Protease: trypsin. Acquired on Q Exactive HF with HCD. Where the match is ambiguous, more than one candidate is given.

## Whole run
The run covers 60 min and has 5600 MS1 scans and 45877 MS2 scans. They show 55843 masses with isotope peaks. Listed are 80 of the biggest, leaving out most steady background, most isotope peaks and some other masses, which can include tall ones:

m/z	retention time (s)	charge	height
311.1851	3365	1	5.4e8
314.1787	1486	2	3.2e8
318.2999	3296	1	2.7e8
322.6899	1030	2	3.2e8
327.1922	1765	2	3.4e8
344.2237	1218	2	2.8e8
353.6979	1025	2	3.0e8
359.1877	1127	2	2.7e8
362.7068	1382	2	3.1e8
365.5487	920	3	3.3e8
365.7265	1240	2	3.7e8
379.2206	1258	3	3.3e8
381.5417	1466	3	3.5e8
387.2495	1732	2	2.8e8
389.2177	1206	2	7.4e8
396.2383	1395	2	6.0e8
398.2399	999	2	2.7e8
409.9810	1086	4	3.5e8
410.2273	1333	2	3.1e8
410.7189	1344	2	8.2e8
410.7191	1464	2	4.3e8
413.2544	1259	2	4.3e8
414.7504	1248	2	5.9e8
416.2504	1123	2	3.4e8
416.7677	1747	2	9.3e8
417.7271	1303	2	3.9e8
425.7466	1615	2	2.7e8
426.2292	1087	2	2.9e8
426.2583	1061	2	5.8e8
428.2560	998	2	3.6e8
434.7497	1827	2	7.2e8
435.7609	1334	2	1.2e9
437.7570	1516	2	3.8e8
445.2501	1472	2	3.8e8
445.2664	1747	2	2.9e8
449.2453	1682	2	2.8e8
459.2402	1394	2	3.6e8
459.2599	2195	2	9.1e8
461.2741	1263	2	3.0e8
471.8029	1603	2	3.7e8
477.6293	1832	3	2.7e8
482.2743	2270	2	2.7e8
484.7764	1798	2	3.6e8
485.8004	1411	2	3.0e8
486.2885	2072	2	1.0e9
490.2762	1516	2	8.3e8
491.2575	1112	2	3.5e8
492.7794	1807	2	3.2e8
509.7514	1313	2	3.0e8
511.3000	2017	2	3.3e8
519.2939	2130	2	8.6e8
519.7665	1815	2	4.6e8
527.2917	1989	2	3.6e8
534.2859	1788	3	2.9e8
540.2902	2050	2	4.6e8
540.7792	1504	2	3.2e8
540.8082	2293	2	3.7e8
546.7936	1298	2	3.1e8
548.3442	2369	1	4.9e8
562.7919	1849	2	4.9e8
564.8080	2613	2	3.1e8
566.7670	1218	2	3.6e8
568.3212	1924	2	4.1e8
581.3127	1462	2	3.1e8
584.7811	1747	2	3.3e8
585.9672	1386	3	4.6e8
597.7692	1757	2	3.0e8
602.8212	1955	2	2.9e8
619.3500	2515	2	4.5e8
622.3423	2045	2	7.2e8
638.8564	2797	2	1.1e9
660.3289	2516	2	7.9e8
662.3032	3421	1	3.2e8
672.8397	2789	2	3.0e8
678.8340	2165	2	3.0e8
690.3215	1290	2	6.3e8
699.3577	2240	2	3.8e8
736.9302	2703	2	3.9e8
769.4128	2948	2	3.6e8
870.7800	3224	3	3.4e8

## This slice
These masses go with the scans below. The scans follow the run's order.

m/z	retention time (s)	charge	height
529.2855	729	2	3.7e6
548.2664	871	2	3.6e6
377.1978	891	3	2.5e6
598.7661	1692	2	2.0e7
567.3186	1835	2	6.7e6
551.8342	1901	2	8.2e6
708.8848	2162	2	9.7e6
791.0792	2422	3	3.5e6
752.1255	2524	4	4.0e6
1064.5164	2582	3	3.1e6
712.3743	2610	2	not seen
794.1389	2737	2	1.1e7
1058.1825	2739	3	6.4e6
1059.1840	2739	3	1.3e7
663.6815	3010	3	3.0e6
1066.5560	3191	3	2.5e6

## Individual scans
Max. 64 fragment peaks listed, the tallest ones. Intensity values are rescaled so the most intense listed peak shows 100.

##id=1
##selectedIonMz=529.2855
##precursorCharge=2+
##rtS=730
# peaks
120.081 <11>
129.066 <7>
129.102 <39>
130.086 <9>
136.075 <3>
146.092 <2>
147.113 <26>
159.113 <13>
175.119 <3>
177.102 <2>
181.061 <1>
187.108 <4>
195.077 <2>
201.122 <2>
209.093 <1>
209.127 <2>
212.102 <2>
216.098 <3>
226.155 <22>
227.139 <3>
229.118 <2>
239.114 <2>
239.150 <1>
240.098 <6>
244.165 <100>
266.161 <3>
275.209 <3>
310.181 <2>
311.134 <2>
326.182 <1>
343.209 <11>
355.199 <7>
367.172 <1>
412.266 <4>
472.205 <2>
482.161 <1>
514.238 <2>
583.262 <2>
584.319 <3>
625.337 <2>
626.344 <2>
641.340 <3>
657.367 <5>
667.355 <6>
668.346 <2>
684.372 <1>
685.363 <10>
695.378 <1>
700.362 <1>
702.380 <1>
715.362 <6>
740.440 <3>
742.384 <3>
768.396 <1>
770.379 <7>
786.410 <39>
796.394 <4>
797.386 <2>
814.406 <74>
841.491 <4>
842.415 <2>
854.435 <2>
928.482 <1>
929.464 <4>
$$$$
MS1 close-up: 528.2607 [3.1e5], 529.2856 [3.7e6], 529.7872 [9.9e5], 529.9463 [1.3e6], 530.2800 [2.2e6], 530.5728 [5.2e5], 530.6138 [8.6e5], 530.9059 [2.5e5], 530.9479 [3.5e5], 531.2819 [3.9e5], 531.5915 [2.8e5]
Peaks accounted for: 129.102: y1-18; 130.086: y1-17; 147.113: y1; 159.113: a2; 187.108: b2; 226.155: y2-18; 227.139: y2-17; 244.165: y2; 326.182: b3-17; 343.209: b3; 355.199: y3-18; 472.205: internal PSGTE; 584.319: b6; 657.367: a7; 667.355: b7-18; 685.363: b7; 715.362: y7; 786.410: a8; 796.394: b8-18; 797.386: b8-17; 814.406: b8; 854.435: y8-17
Match: SVRPSGTEPK - 99%

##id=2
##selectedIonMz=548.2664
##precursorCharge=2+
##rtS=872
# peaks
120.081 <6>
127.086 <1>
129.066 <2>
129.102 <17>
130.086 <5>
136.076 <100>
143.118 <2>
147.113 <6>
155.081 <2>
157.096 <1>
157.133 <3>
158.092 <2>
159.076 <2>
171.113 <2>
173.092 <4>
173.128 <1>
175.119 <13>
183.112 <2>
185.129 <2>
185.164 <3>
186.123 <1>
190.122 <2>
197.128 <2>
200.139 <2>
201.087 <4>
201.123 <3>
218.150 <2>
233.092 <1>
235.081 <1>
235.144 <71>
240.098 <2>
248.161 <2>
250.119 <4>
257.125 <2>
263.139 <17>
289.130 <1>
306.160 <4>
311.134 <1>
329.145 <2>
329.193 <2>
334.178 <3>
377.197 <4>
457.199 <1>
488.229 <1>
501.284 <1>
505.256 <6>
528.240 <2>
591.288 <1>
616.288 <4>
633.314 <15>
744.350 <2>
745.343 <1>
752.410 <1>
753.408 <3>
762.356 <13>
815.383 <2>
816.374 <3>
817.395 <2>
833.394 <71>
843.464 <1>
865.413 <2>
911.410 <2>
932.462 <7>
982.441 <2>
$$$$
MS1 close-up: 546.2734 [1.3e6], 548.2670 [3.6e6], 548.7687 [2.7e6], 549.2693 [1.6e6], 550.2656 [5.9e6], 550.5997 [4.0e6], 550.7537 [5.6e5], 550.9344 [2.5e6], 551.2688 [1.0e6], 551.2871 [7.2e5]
Peaks accounted for: 136.076: Y immonium; 143.118: internal VA-28; 158.092: y1-17; 171.113: internal VA; 173.092: internal AE-28; 175.119: y1; 201.087: internal AE; 235.144: a2; 257.125: internal QQ; 263.139: b2; 289.130: y2-17; 306.160: y2; 311.134: internal AEQ-18; 329.145: internal AEQ; 334.178: b3; 377.197: y3; 488.229: y4-17; 505.256: y4; 616.288: y5-17; 633.314: y5; 744.350: y6-18; 762.356: y6; 815.383: y7-18; 816.374: y7-17; 833.394: y7; 932.462: y8
Match: YVAEQQAMR - 99%

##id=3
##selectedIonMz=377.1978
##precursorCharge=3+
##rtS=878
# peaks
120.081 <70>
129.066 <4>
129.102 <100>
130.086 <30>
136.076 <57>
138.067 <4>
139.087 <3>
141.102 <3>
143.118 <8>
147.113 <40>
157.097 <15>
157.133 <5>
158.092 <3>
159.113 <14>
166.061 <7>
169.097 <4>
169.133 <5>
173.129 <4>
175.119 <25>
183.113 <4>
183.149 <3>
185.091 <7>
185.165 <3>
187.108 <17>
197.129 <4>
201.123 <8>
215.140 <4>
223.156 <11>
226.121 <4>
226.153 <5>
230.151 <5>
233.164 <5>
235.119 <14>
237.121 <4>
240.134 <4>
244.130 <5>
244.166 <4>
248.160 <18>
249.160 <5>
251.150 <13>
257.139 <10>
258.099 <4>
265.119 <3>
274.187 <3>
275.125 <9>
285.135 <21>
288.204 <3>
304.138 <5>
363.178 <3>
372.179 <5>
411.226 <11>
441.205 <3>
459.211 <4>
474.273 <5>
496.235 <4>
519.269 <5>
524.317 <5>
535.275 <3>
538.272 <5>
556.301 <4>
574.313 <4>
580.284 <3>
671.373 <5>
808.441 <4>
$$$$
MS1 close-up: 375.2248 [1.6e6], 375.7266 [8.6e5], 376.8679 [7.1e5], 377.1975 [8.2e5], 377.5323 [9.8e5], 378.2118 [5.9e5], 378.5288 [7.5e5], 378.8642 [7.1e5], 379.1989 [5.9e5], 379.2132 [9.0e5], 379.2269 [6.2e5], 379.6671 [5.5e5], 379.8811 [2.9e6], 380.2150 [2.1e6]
Peaks accounted for: 120.081: F immonium; 129.102: y1-18; 130.086: y1-17; 136.076: Y immonium; 147.113: y1; 157.097: a2; 185.091: b2; 230.151: y2-18; 235.119: internal PH; 237.121: internal YT-28; 248.160: y2; 257.139: internal HF-28; 265.119: internal YT; 275.125: internal HH; 285.135: internal HF; 304.138: b3-18; 372.179: internal PHH; 411.226: y3; 441.205: b4-18; 459.211: b4; 524.317: y4; 535.275: internal HHFL; 671.373: y5; 808.441: y6
Match: SPHHFLYTK - 99%

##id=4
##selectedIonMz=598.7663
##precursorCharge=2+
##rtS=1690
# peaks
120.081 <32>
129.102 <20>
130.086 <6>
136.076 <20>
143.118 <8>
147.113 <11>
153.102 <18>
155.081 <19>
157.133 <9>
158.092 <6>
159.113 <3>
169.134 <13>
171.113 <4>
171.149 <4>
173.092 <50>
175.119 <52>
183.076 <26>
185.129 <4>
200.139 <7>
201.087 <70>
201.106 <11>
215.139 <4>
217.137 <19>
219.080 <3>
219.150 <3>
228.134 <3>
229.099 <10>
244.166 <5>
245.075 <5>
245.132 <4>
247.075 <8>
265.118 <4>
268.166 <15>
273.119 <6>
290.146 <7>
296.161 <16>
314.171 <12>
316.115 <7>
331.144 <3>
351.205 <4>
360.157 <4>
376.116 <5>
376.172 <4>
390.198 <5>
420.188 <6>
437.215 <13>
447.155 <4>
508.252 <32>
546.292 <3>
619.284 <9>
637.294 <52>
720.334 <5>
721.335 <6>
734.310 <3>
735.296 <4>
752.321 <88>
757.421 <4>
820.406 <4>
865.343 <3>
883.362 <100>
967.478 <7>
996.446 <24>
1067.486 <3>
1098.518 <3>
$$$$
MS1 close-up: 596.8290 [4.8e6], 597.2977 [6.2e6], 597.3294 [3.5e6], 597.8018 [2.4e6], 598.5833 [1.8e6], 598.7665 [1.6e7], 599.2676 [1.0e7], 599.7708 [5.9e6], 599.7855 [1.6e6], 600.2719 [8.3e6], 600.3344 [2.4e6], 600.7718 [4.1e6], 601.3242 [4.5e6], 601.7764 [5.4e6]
Peaks accounted for: 120.081: F immonium; 157.133: internal AI-28; 158.092: y1-17; 173.092: a2; 175.119: y1; 183.076: b2-18; 185.129: internal AI; 201.087: b2; 217.137: internal IM-28; 219.080: internal MD-28; 245.075: internal DE; 245.132: internal IM; 247.075: internal MD; 273.119: y2-17; 290.146: y2; 296.161: b3-18; 314.171: b3; 316.115: internal DEA; 360.157: internal IMD; 376.116: internal MDE; 420.188: y3-17; 437.215: y3; 447.155: internal MDEA; 508.252: y4; 619.284: y5-18; 637.294: y5; 734.310: y6-18; 735.296: y6-17; 752.321: y6; 865.343: y7-18; 883.362: y7; 996.446: y8; 1067.486: y9
Match: EAIMDEAFDR - 99%

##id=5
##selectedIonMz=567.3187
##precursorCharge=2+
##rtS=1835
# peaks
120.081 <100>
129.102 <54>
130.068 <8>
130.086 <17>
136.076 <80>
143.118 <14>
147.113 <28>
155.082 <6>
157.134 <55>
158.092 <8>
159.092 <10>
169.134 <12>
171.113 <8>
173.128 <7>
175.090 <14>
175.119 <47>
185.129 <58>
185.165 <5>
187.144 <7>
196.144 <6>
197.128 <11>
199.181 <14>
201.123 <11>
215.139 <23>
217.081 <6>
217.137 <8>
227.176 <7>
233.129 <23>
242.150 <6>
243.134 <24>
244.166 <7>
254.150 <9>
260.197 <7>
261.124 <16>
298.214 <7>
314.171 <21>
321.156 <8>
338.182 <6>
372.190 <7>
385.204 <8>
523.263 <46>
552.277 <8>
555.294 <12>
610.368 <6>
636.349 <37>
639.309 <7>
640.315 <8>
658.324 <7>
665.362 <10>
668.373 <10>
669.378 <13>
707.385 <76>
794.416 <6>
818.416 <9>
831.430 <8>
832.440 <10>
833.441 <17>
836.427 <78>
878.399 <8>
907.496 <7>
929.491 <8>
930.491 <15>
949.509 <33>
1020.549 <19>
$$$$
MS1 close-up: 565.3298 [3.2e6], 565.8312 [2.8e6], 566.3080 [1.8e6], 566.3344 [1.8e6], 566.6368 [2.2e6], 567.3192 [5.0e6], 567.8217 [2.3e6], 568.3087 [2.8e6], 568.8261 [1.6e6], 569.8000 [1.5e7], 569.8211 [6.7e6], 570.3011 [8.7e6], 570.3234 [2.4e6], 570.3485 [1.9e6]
Peaks accounted for: 136.076: Y immonium; 143.118: internal LG-28; 157.134: a2; 158.092: y1-17; 171.113: internal LG; 175.119: y1; 185.129: b2; 215.139: internal IE-28; 242.150: internal ALG; 243.134: internal IE; 298.214: b3; 314.171: internal AIE; 321.156: y2-17; 338.182: y2; 523.263: y4; 636.349: y5; 707.385: y6; 818.416: y7-18; 836.427: y7; 949.509: y8; 1020.549: y9
Match: LAIEALGQYR - 99%

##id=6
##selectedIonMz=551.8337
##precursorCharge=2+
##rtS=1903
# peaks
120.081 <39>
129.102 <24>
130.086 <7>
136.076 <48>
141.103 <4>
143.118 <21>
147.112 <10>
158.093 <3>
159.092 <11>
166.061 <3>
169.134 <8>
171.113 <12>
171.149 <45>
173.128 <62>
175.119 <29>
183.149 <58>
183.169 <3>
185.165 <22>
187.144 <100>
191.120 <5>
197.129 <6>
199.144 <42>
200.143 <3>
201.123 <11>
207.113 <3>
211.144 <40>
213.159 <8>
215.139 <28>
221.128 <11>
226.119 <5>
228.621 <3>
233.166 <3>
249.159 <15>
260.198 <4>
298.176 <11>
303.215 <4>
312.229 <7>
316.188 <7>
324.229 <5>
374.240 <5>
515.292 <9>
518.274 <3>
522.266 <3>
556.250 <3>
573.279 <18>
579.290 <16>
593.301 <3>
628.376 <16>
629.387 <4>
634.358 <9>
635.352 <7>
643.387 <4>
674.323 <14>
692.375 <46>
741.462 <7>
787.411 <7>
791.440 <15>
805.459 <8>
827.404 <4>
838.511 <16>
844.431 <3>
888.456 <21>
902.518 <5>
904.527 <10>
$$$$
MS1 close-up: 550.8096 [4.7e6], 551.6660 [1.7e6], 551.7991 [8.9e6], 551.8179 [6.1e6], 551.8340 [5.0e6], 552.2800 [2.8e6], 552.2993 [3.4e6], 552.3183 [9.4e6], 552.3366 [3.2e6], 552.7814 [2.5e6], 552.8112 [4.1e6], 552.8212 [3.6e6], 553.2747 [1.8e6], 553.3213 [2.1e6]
Peaks accounted for: 120.081: F immonium; 129.102: y1-18; 130.086: y1-17; 147.112: y1; 171.149: a2; 199.144: b2; 260.198: y2; 312.229: b3; 374.240: y4; 635.352: y7; 692.375: y8; 791.440: y9; 904.527: y10
Match: VVIVGGGFGGLK - 99%

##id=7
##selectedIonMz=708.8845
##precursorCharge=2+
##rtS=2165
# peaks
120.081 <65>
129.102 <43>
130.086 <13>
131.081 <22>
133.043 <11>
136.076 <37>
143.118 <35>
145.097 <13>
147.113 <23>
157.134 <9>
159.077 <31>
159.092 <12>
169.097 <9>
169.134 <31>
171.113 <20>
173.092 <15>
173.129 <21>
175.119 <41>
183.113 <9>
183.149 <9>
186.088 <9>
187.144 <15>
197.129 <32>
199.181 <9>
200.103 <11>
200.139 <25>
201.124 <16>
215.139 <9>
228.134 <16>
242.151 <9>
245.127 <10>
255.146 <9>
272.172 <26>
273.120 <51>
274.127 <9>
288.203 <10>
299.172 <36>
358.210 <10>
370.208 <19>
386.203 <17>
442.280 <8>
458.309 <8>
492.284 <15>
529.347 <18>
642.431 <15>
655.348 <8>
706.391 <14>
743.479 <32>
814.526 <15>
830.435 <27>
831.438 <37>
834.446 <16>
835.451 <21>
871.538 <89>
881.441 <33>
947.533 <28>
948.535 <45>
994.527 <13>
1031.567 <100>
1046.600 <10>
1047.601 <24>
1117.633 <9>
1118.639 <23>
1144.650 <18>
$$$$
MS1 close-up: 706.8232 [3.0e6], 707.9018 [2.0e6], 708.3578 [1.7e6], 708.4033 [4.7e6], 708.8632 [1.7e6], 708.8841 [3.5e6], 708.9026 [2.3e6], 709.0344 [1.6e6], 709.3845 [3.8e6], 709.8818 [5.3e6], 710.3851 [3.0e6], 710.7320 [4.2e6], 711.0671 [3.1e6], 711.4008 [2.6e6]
Peaks accounted for: 131.081: a2; 133.043: C(cam) immonium; 159.077: b2; 175.119: y1; 242.151: internal AAV; 245.127: a3; 273.120: b3; 288.203: y2; 299.172: internal ANL; 358.210: a4; 386.203: b4; 458.309: y4; 529.347: y5; 642.431: y6; 743.479: y7; 871.538: y9; 1031.567: y10; 1144.650: y11
Match: SANLC[Carbamidomethyl]GATLAAVLR - 99%

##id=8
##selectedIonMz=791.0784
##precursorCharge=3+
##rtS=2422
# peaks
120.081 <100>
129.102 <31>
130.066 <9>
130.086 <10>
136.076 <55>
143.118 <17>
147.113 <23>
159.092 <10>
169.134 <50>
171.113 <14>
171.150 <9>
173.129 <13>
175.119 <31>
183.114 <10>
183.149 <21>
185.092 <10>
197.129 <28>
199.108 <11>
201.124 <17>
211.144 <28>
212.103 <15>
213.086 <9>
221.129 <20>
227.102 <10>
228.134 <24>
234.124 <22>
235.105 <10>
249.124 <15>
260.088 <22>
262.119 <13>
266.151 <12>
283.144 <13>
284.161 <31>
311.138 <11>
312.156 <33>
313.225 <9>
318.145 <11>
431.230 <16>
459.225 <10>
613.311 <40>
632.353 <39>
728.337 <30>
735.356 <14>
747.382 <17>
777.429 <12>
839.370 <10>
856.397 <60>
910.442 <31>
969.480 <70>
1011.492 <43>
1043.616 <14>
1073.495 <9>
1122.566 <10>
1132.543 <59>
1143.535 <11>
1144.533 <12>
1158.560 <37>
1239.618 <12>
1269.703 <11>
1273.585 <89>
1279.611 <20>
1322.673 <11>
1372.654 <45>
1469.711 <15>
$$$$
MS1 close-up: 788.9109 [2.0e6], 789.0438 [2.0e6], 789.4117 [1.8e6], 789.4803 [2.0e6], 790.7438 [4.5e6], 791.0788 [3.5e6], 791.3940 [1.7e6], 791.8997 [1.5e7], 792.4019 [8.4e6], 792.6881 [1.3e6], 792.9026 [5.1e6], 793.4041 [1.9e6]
Peaks accounted for: 120.081: F immonium; 129.102: y1-18; 130.086: y1-17; 147.113: y1; 260.088: b3; 313.225: y3-18; 969.480: b10-18; 1043.616: y10; 1269.703: y12
Match: SGDFPTVVSPNPENAEALTLAIK selected as M+1 - 45%; alternatively anything else - 55%

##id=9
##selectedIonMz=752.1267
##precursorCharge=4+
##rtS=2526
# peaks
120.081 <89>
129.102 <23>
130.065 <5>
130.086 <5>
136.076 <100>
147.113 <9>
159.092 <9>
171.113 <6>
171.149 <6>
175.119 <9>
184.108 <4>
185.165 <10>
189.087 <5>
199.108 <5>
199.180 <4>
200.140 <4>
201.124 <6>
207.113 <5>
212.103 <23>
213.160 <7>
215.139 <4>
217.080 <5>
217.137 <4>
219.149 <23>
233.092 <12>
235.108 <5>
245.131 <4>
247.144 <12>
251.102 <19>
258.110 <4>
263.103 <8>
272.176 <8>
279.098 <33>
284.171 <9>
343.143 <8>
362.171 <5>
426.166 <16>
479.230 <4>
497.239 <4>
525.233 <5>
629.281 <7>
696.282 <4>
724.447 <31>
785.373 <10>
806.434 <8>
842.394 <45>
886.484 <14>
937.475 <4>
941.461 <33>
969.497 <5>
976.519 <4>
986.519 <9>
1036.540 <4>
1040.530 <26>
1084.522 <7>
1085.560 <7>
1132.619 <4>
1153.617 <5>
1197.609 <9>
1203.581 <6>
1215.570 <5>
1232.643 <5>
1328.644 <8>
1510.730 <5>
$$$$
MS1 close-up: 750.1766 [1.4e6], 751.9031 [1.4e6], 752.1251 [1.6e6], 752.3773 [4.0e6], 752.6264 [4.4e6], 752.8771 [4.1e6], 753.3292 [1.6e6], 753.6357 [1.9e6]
Peaks accounted for: 120.081: F immonium; 129.102: y1-18; 130.086: y1-17; 136.076: Y immonium; 147.113: y1; 184.108: internal PN-28; 185.165: internal VL-28; 212.103: internal PN; 213.160: internal VL; 217.137: internal LM-28; 219.149: internal FV-28; 235.108: internal DF-28; 245.131: internal LM; 247.144: internal FV; 251.102: a2; 263.103: internal DF; 279.098: b2; 284.171: y2; 343.143: internal MPN; 362.171: internal DFV; 426.166: b3; 497.239: a4; 525.233: b4; 629.281: y5; 785.373: y7; 842.394: y8; 941.461: y9; 1040.530: y10; 1153.617: y11; 1510.730: b12
Match: YDFVLDYPRPLMPNMIVVGGVNC[Carbamidomethyl]AHK - 90%

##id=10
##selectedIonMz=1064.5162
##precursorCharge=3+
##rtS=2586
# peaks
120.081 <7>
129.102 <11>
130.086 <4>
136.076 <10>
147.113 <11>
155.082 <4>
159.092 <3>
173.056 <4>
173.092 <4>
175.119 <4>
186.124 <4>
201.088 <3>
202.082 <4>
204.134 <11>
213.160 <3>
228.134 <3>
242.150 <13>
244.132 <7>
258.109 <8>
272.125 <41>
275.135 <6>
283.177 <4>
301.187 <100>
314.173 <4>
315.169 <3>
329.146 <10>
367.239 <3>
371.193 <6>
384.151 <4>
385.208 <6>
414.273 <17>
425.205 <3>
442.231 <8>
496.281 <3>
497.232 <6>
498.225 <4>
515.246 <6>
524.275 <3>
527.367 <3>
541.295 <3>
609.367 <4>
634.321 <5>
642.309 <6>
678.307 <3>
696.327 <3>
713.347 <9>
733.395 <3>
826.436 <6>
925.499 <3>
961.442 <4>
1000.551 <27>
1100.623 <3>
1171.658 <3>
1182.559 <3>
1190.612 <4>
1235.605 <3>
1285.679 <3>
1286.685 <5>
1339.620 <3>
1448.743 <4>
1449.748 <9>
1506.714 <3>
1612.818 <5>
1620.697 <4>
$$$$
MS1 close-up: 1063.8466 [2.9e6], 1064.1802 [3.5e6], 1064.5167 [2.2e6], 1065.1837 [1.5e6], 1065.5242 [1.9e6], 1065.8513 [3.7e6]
Peaks accounted for: 129.102: y1-18; 130.086: y1-17; 147.113: y1; 155.082: internal PG; 173.056: b2; 173.092: internal EA-28; 186.124: y2-18; 201.088: internal EA; 204.134: y2; 213.160: internal VI; 242.150: internal IQ; 244.132: a3; 258.109: internal QE; 272.125: b3; 283.177: y3-18; 301.187: y3; 314.173: internal EAL; 329.146: internal QEA; 371.193: internal IQE; 385.208: b4; 414.273: y4; 442.231: internal IQEA; 642.309: b6; 696.327: b7-17; 713.347: b7; 826.436: b8; 925.499: b9; 1190.612: y12
Match: DGVIQEALVETIGC[Carbamidomethyl]SGMTHSAAM[Oxidation]ASEILPGK selected as M+3 - 85%; alternatively anything else - 15%

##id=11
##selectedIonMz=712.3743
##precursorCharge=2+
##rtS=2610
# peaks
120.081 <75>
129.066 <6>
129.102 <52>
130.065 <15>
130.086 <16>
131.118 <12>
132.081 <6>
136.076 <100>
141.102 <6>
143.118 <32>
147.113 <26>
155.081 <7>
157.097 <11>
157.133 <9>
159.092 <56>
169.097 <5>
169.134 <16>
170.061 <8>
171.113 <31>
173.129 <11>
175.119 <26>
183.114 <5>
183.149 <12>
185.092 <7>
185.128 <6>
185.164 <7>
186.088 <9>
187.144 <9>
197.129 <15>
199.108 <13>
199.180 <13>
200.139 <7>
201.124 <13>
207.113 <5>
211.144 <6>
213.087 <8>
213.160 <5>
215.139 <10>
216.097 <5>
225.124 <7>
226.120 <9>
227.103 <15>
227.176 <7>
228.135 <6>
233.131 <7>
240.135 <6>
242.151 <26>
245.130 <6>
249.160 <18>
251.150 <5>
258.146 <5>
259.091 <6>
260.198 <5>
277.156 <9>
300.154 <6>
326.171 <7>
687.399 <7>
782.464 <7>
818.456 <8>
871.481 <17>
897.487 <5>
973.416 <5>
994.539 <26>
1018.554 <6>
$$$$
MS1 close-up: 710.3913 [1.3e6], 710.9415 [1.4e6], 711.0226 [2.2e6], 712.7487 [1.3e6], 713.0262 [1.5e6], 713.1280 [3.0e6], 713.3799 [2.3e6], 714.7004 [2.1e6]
Peaks accounted for: 120.081: F immonium; 143.118: a2; 171.113: b2; 175.119: y1; 300.154: b3; 782.464: y6; 897.487: y7; 994.539: y8
Match: GLEEPDFTVLFR selected as M+1 - 65%; alternatively GLSFSEASASNLIK - 5%; alternatively anything else - 30%
Another sequence also explains some of the peaks.

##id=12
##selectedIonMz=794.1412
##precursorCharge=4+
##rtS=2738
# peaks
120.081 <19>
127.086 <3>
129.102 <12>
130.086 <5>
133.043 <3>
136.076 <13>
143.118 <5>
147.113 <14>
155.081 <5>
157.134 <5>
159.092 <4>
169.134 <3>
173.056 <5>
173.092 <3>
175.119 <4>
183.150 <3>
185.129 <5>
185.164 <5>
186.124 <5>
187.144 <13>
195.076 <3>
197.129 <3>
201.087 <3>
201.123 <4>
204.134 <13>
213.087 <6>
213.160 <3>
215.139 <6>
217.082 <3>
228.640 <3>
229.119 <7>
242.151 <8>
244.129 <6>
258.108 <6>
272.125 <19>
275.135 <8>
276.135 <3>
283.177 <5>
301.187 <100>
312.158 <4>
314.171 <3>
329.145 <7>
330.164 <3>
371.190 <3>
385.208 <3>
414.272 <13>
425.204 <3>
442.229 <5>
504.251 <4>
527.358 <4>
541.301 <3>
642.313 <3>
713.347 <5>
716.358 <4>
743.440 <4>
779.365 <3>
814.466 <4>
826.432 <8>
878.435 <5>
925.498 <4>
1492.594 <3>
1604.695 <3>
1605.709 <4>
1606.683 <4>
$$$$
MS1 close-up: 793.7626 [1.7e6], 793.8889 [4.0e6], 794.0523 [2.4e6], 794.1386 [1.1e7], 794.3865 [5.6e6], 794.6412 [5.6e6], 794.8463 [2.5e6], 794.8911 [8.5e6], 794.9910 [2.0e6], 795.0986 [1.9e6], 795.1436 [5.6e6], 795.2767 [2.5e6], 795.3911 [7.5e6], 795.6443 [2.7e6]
Peaks accounted for: 127.086: internal PG-28; 129.102: y1-18; 130.086: y1-17; 133.043: C(cam) immonium; 147.113: y1; 155.081: internal PG; 157.134: internal AL-28; 173.056: b2; 173.092: internal EA-28; 185.129: internal AL; 185.164: internal VI-28; 186.124: y2-18; 187.144: internal TI-28; 197.129: internal TI-18; 201.087: internal EA; 201.123: internal VE-28; 204.134: y2; 213.160: internal VI; 215.139: internal TI; 217.082: internal SE; 229.119: internal VE; 242.151: internal IQ; 244.129: a3; 258.108: internal QE; 272.125: b3; 283.177: y3-18; 301.187: y3; 312.158: internal VET-18; 314.171: internal EAL; 329.145: internal QEA; 330.164: internal VET; 371.190: internal IQE; 385.208: b4; 414.272: y4; 442.229: internal IQEA; 527.358: y5; 642.313: b6; 713.347: b7; 743.440: y7; 814.466: y8; 826.432: b8; 925.498: b9
Match: DGVIQEALVETIGC[Carbamidomethyl]SGMTHSAAMASEILPGK selected as M+1 - 90%

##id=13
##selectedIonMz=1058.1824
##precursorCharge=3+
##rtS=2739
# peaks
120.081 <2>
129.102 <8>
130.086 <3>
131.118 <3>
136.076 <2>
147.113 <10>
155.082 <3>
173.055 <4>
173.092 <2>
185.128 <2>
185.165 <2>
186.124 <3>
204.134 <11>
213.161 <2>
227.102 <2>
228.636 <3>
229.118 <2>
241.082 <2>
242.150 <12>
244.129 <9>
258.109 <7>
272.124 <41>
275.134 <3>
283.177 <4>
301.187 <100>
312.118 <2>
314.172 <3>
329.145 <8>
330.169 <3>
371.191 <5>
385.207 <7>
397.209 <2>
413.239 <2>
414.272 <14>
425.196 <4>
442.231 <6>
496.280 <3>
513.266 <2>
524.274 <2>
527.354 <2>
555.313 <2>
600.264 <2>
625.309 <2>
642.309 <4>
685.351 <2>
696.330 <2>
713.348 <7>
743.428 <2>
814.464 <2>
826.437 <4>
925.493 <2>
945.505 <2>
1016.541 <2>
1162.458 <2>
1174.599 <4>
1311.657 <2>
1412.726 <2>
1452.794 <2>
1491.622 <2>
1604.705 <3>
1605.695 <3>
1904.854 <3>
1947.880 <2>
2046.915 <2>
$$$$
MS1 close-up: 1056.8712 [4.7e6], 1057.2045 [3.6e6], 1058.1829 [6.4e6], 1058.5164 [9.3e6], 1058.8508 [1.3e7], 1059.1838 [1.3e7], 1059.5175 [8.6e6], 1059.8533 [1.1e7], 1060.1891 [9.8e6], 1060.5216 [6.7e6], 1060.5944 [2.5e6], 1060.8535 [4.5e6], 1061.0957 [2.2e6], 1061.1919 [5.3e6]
Peaks accounted for: 129.102: y1-18; 130.086: y1-17; 147.113: y1; 155.082: internal PG; 173.055: b2; 185.128: internal AL; 185.165: internal VI-28; 186.124: y2-18; 204.134: y2; 213.161: internal VI; 229.118: internal VE; 242.150: internal IQ; 244.129: a3; 258.109: internal QE; 272.124: b3; 283.177: y3-18; 301.187: y3; 314.172: internal EAL; 329.145: internal QEA; 371.191: internal IQE; 385.207: b4; 413.239: internal EALV; 414.272: y4; 442.231: internal IQEA; 513.266: b5; 527.354: y5; 642.309: b6; 685.351: a7; 713.348: b7; 743.428: y7; 814.464: y8; 826.437: b8; 925.493: b9; 945.505: y9; 1016.541: y10; 1174.599: y12; 1311.657: y13; 1412.726: y14; 1904.854: y19
Match: DGVIQEALVETIGC[Carbamidomethyl]SGMTHSAAMASEILPGK - 99%

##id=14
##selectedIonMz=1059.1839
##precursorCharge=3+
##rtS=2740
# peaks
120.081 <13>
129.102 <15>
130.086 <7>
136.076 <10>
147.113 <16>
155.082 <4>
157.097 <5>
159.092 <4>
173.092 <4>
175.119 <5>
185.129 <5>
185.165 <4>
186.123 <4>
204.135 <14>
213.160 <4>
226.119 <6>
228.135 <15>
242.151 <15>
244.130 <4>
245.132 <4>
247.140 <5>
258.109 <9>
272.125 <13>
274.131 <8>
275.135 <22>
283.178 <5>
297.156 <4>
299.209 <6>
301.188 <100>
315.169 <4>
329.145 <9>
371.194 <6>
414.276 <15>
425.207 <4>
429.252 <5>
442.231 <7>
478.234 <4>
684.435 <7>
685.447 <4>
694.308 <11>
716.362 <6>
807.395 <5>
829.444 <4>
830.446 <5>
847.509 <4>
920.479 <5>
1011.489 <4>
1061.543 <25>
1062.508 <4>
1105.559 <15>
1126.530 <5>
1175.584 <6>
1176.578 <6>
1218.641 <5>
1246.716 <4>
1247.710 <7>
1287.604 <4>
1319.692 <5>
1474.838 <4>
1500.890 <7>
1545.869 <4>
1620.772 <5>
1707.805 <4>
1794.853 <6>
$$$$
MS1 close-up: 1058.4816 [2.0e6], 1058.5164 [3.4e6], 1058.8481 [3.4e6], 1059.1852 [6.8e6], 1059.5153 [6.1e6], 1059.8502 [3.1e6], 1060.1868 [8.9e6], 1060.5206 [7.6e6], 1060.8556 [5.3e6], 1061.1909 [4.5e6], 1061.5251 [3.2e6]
Peaks accounted for: 129.102: y1-18; 130.086: y1-17; 147.113: y1; 186.123: y2-18; 204.135: y2; 244.130: a3; 272.125: b3; 283.178: y3-18; 301.188: y3; 329.145: internal QEA; 371.194: internal IQE; 414.276: y4; 442.231: internal IQEA
Match: DGVIQEALVETIGC[Carbamidomethyl]SGMTHSAAMASEILPGK selected as M+3 - 60%; alternatively anything else - 40%

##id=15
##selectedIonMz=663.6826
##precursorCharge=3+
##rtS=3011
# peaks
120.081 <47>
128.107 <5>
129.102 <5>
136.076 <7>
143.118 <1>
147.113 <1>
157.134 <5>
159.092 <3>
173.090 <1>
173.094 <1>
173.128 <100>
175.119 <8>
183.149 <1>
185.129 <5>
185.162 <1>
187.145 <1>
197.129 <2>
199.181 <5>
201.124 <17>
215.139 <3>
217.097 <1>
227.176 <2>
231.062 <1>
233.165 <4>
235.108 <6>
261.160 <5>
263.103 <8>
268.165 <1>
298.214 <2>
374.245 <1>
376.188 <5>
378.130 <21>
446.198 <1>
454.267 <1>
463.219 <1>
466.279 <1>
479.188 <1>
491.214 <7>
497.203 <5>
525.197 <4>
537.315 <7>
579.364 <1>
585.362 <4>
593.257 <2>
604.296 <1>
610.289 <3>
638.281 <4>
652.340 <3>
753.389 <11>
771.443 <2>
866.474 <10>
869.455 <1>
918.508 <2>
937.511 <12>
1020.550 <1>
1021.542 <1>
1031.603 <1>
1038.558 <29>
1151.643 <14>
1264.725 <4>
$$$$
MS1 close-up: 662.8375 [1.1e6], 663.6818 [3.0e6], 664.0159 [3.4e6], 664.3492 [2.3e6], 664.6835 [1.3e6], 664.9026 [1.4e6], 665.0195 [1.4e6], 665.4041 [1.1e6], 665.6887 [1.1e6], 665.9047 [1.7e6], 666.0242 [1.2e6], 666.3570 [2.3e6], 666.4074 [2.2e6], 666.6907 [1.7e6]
Peaks accounted for: 120.081: F immonium; 136.076: Y immonium; 157.134: internal AI-28; 173.128: a2; 175.119: y1; 185.129: internal AI; 187.145: internal IT-28; 197.129: internal IT-18; 199.181: internal LI-28; 201.124: b2; 215.139: internal IT; 227.176: internal LI; 231.062: internal DD; 233.165: internal IF-28; 235.108: internal AY; 261.160: internal IF; 263.103: internal FD; 374.245: internal FLI; 376.188: internal IFD; 378.130: internal FDD; 463.219: b4; 466.279: y3; 491.214: internal IFDD; 525.197: internal FDDF; 537.315: y4; 652.340: y5; 753.389: y6; 866.474: y7; 937.511: y8; 1020.550: y9-18; 1038.558: y9; 1151.643: y10; 1264.725: y11
Match: SIFDDFLITAITDAYKR - 99%

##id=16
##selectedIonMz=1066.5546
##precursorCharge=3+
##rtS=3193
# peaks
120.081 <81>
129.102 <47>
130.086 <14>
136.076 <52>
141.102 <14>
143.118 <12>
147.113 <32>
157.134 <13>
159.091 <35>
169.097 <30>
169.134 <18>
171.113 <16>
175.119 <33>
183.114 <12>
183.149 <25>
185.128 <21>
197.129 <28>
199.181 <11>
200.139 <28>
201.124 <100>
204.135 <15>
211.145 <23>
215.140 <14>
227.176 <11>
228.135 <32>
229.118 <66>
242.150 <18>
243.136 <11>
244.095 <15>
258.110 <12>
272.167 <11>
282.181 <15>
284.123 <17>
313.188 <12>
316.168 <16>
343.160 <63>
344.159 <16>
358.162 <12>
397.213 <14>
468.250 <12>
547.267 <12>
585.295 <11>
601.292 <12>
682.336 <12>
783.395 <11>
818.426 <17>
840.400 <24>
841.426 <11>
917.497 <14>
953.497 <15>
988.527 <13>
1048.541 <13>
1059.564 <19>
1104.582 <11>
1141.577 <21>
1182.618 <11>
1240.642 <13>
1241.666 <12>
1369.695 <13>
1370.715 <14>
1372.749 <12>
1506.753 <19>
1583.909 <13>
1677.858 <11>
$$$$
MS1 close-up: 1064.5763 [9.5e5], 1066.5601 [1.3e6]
Peaks accounted for: 120.081: F immonium; 175.119: y1; 201.124: a2; 229.118: b2; 282.181: internal PAI; 313.188: internal IAQ; 343.160: b3; 397.213: internal IDPA; 468.250: y9-18^2; 682.336: y6; 783.395: y7; 840.400: y8; 953.497: y9; 1141.577: y11; 1240.642: y12; 1369.695: y13; 1370.715: y26^2; 1506.753: y14
Match: DLNIDPAIAQLVQQGLHEVSTIGTAASMFR selected as M+2 - 90%

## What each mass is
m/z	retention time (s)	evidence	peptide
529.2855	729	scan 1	SVRPSGTEPK
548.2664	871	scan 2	YVAEQQAMR
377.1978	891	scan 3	SPHHFLYTK
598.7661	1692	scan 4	EAIMDEAFDR
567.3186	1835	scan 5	LAIEALGQYR
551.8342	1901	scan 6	VVIVGGGFGGLK
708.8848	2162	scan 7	SANLC[Carbamidomethyl]GATLAAVLR
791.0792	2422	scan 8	SGDFPTVVSPNPENAEALTLAIK selected as M+1 (only a guess)
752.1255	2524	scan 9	YDFVLDYPRPLMPNMIVVGGVNC[Carbamidomethyl]AHK
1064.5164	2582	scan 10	DGVIQEALVETIGC[Carbamidomethyl]SGMTHSAAM[Oxidation]ASEILPGK selected as M+3
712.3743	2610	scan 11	GLEEPDFTVLFR selected as M+1 (uncertain)
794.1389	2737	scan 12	DGVIQEALVETIGC[Carbamidomethyl]SGMTHSAAMASEILPGK selected as M+1
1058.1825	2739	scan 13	DGVIQEALVETIGC[Carbamidomethyl]SGMTHSAAMASEILPGK
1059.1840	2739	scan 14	DGVIQEALVETIGC[Carbamidomethyl]SGMTHSAAMASEILPGK selected as M+3 (uncertain)
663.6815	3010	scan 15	SIFDDFLITAITDAYKR
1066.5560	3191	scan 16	DLNIDPAIAQLVQQGLHEVSTIGTAASMFR selected as M+2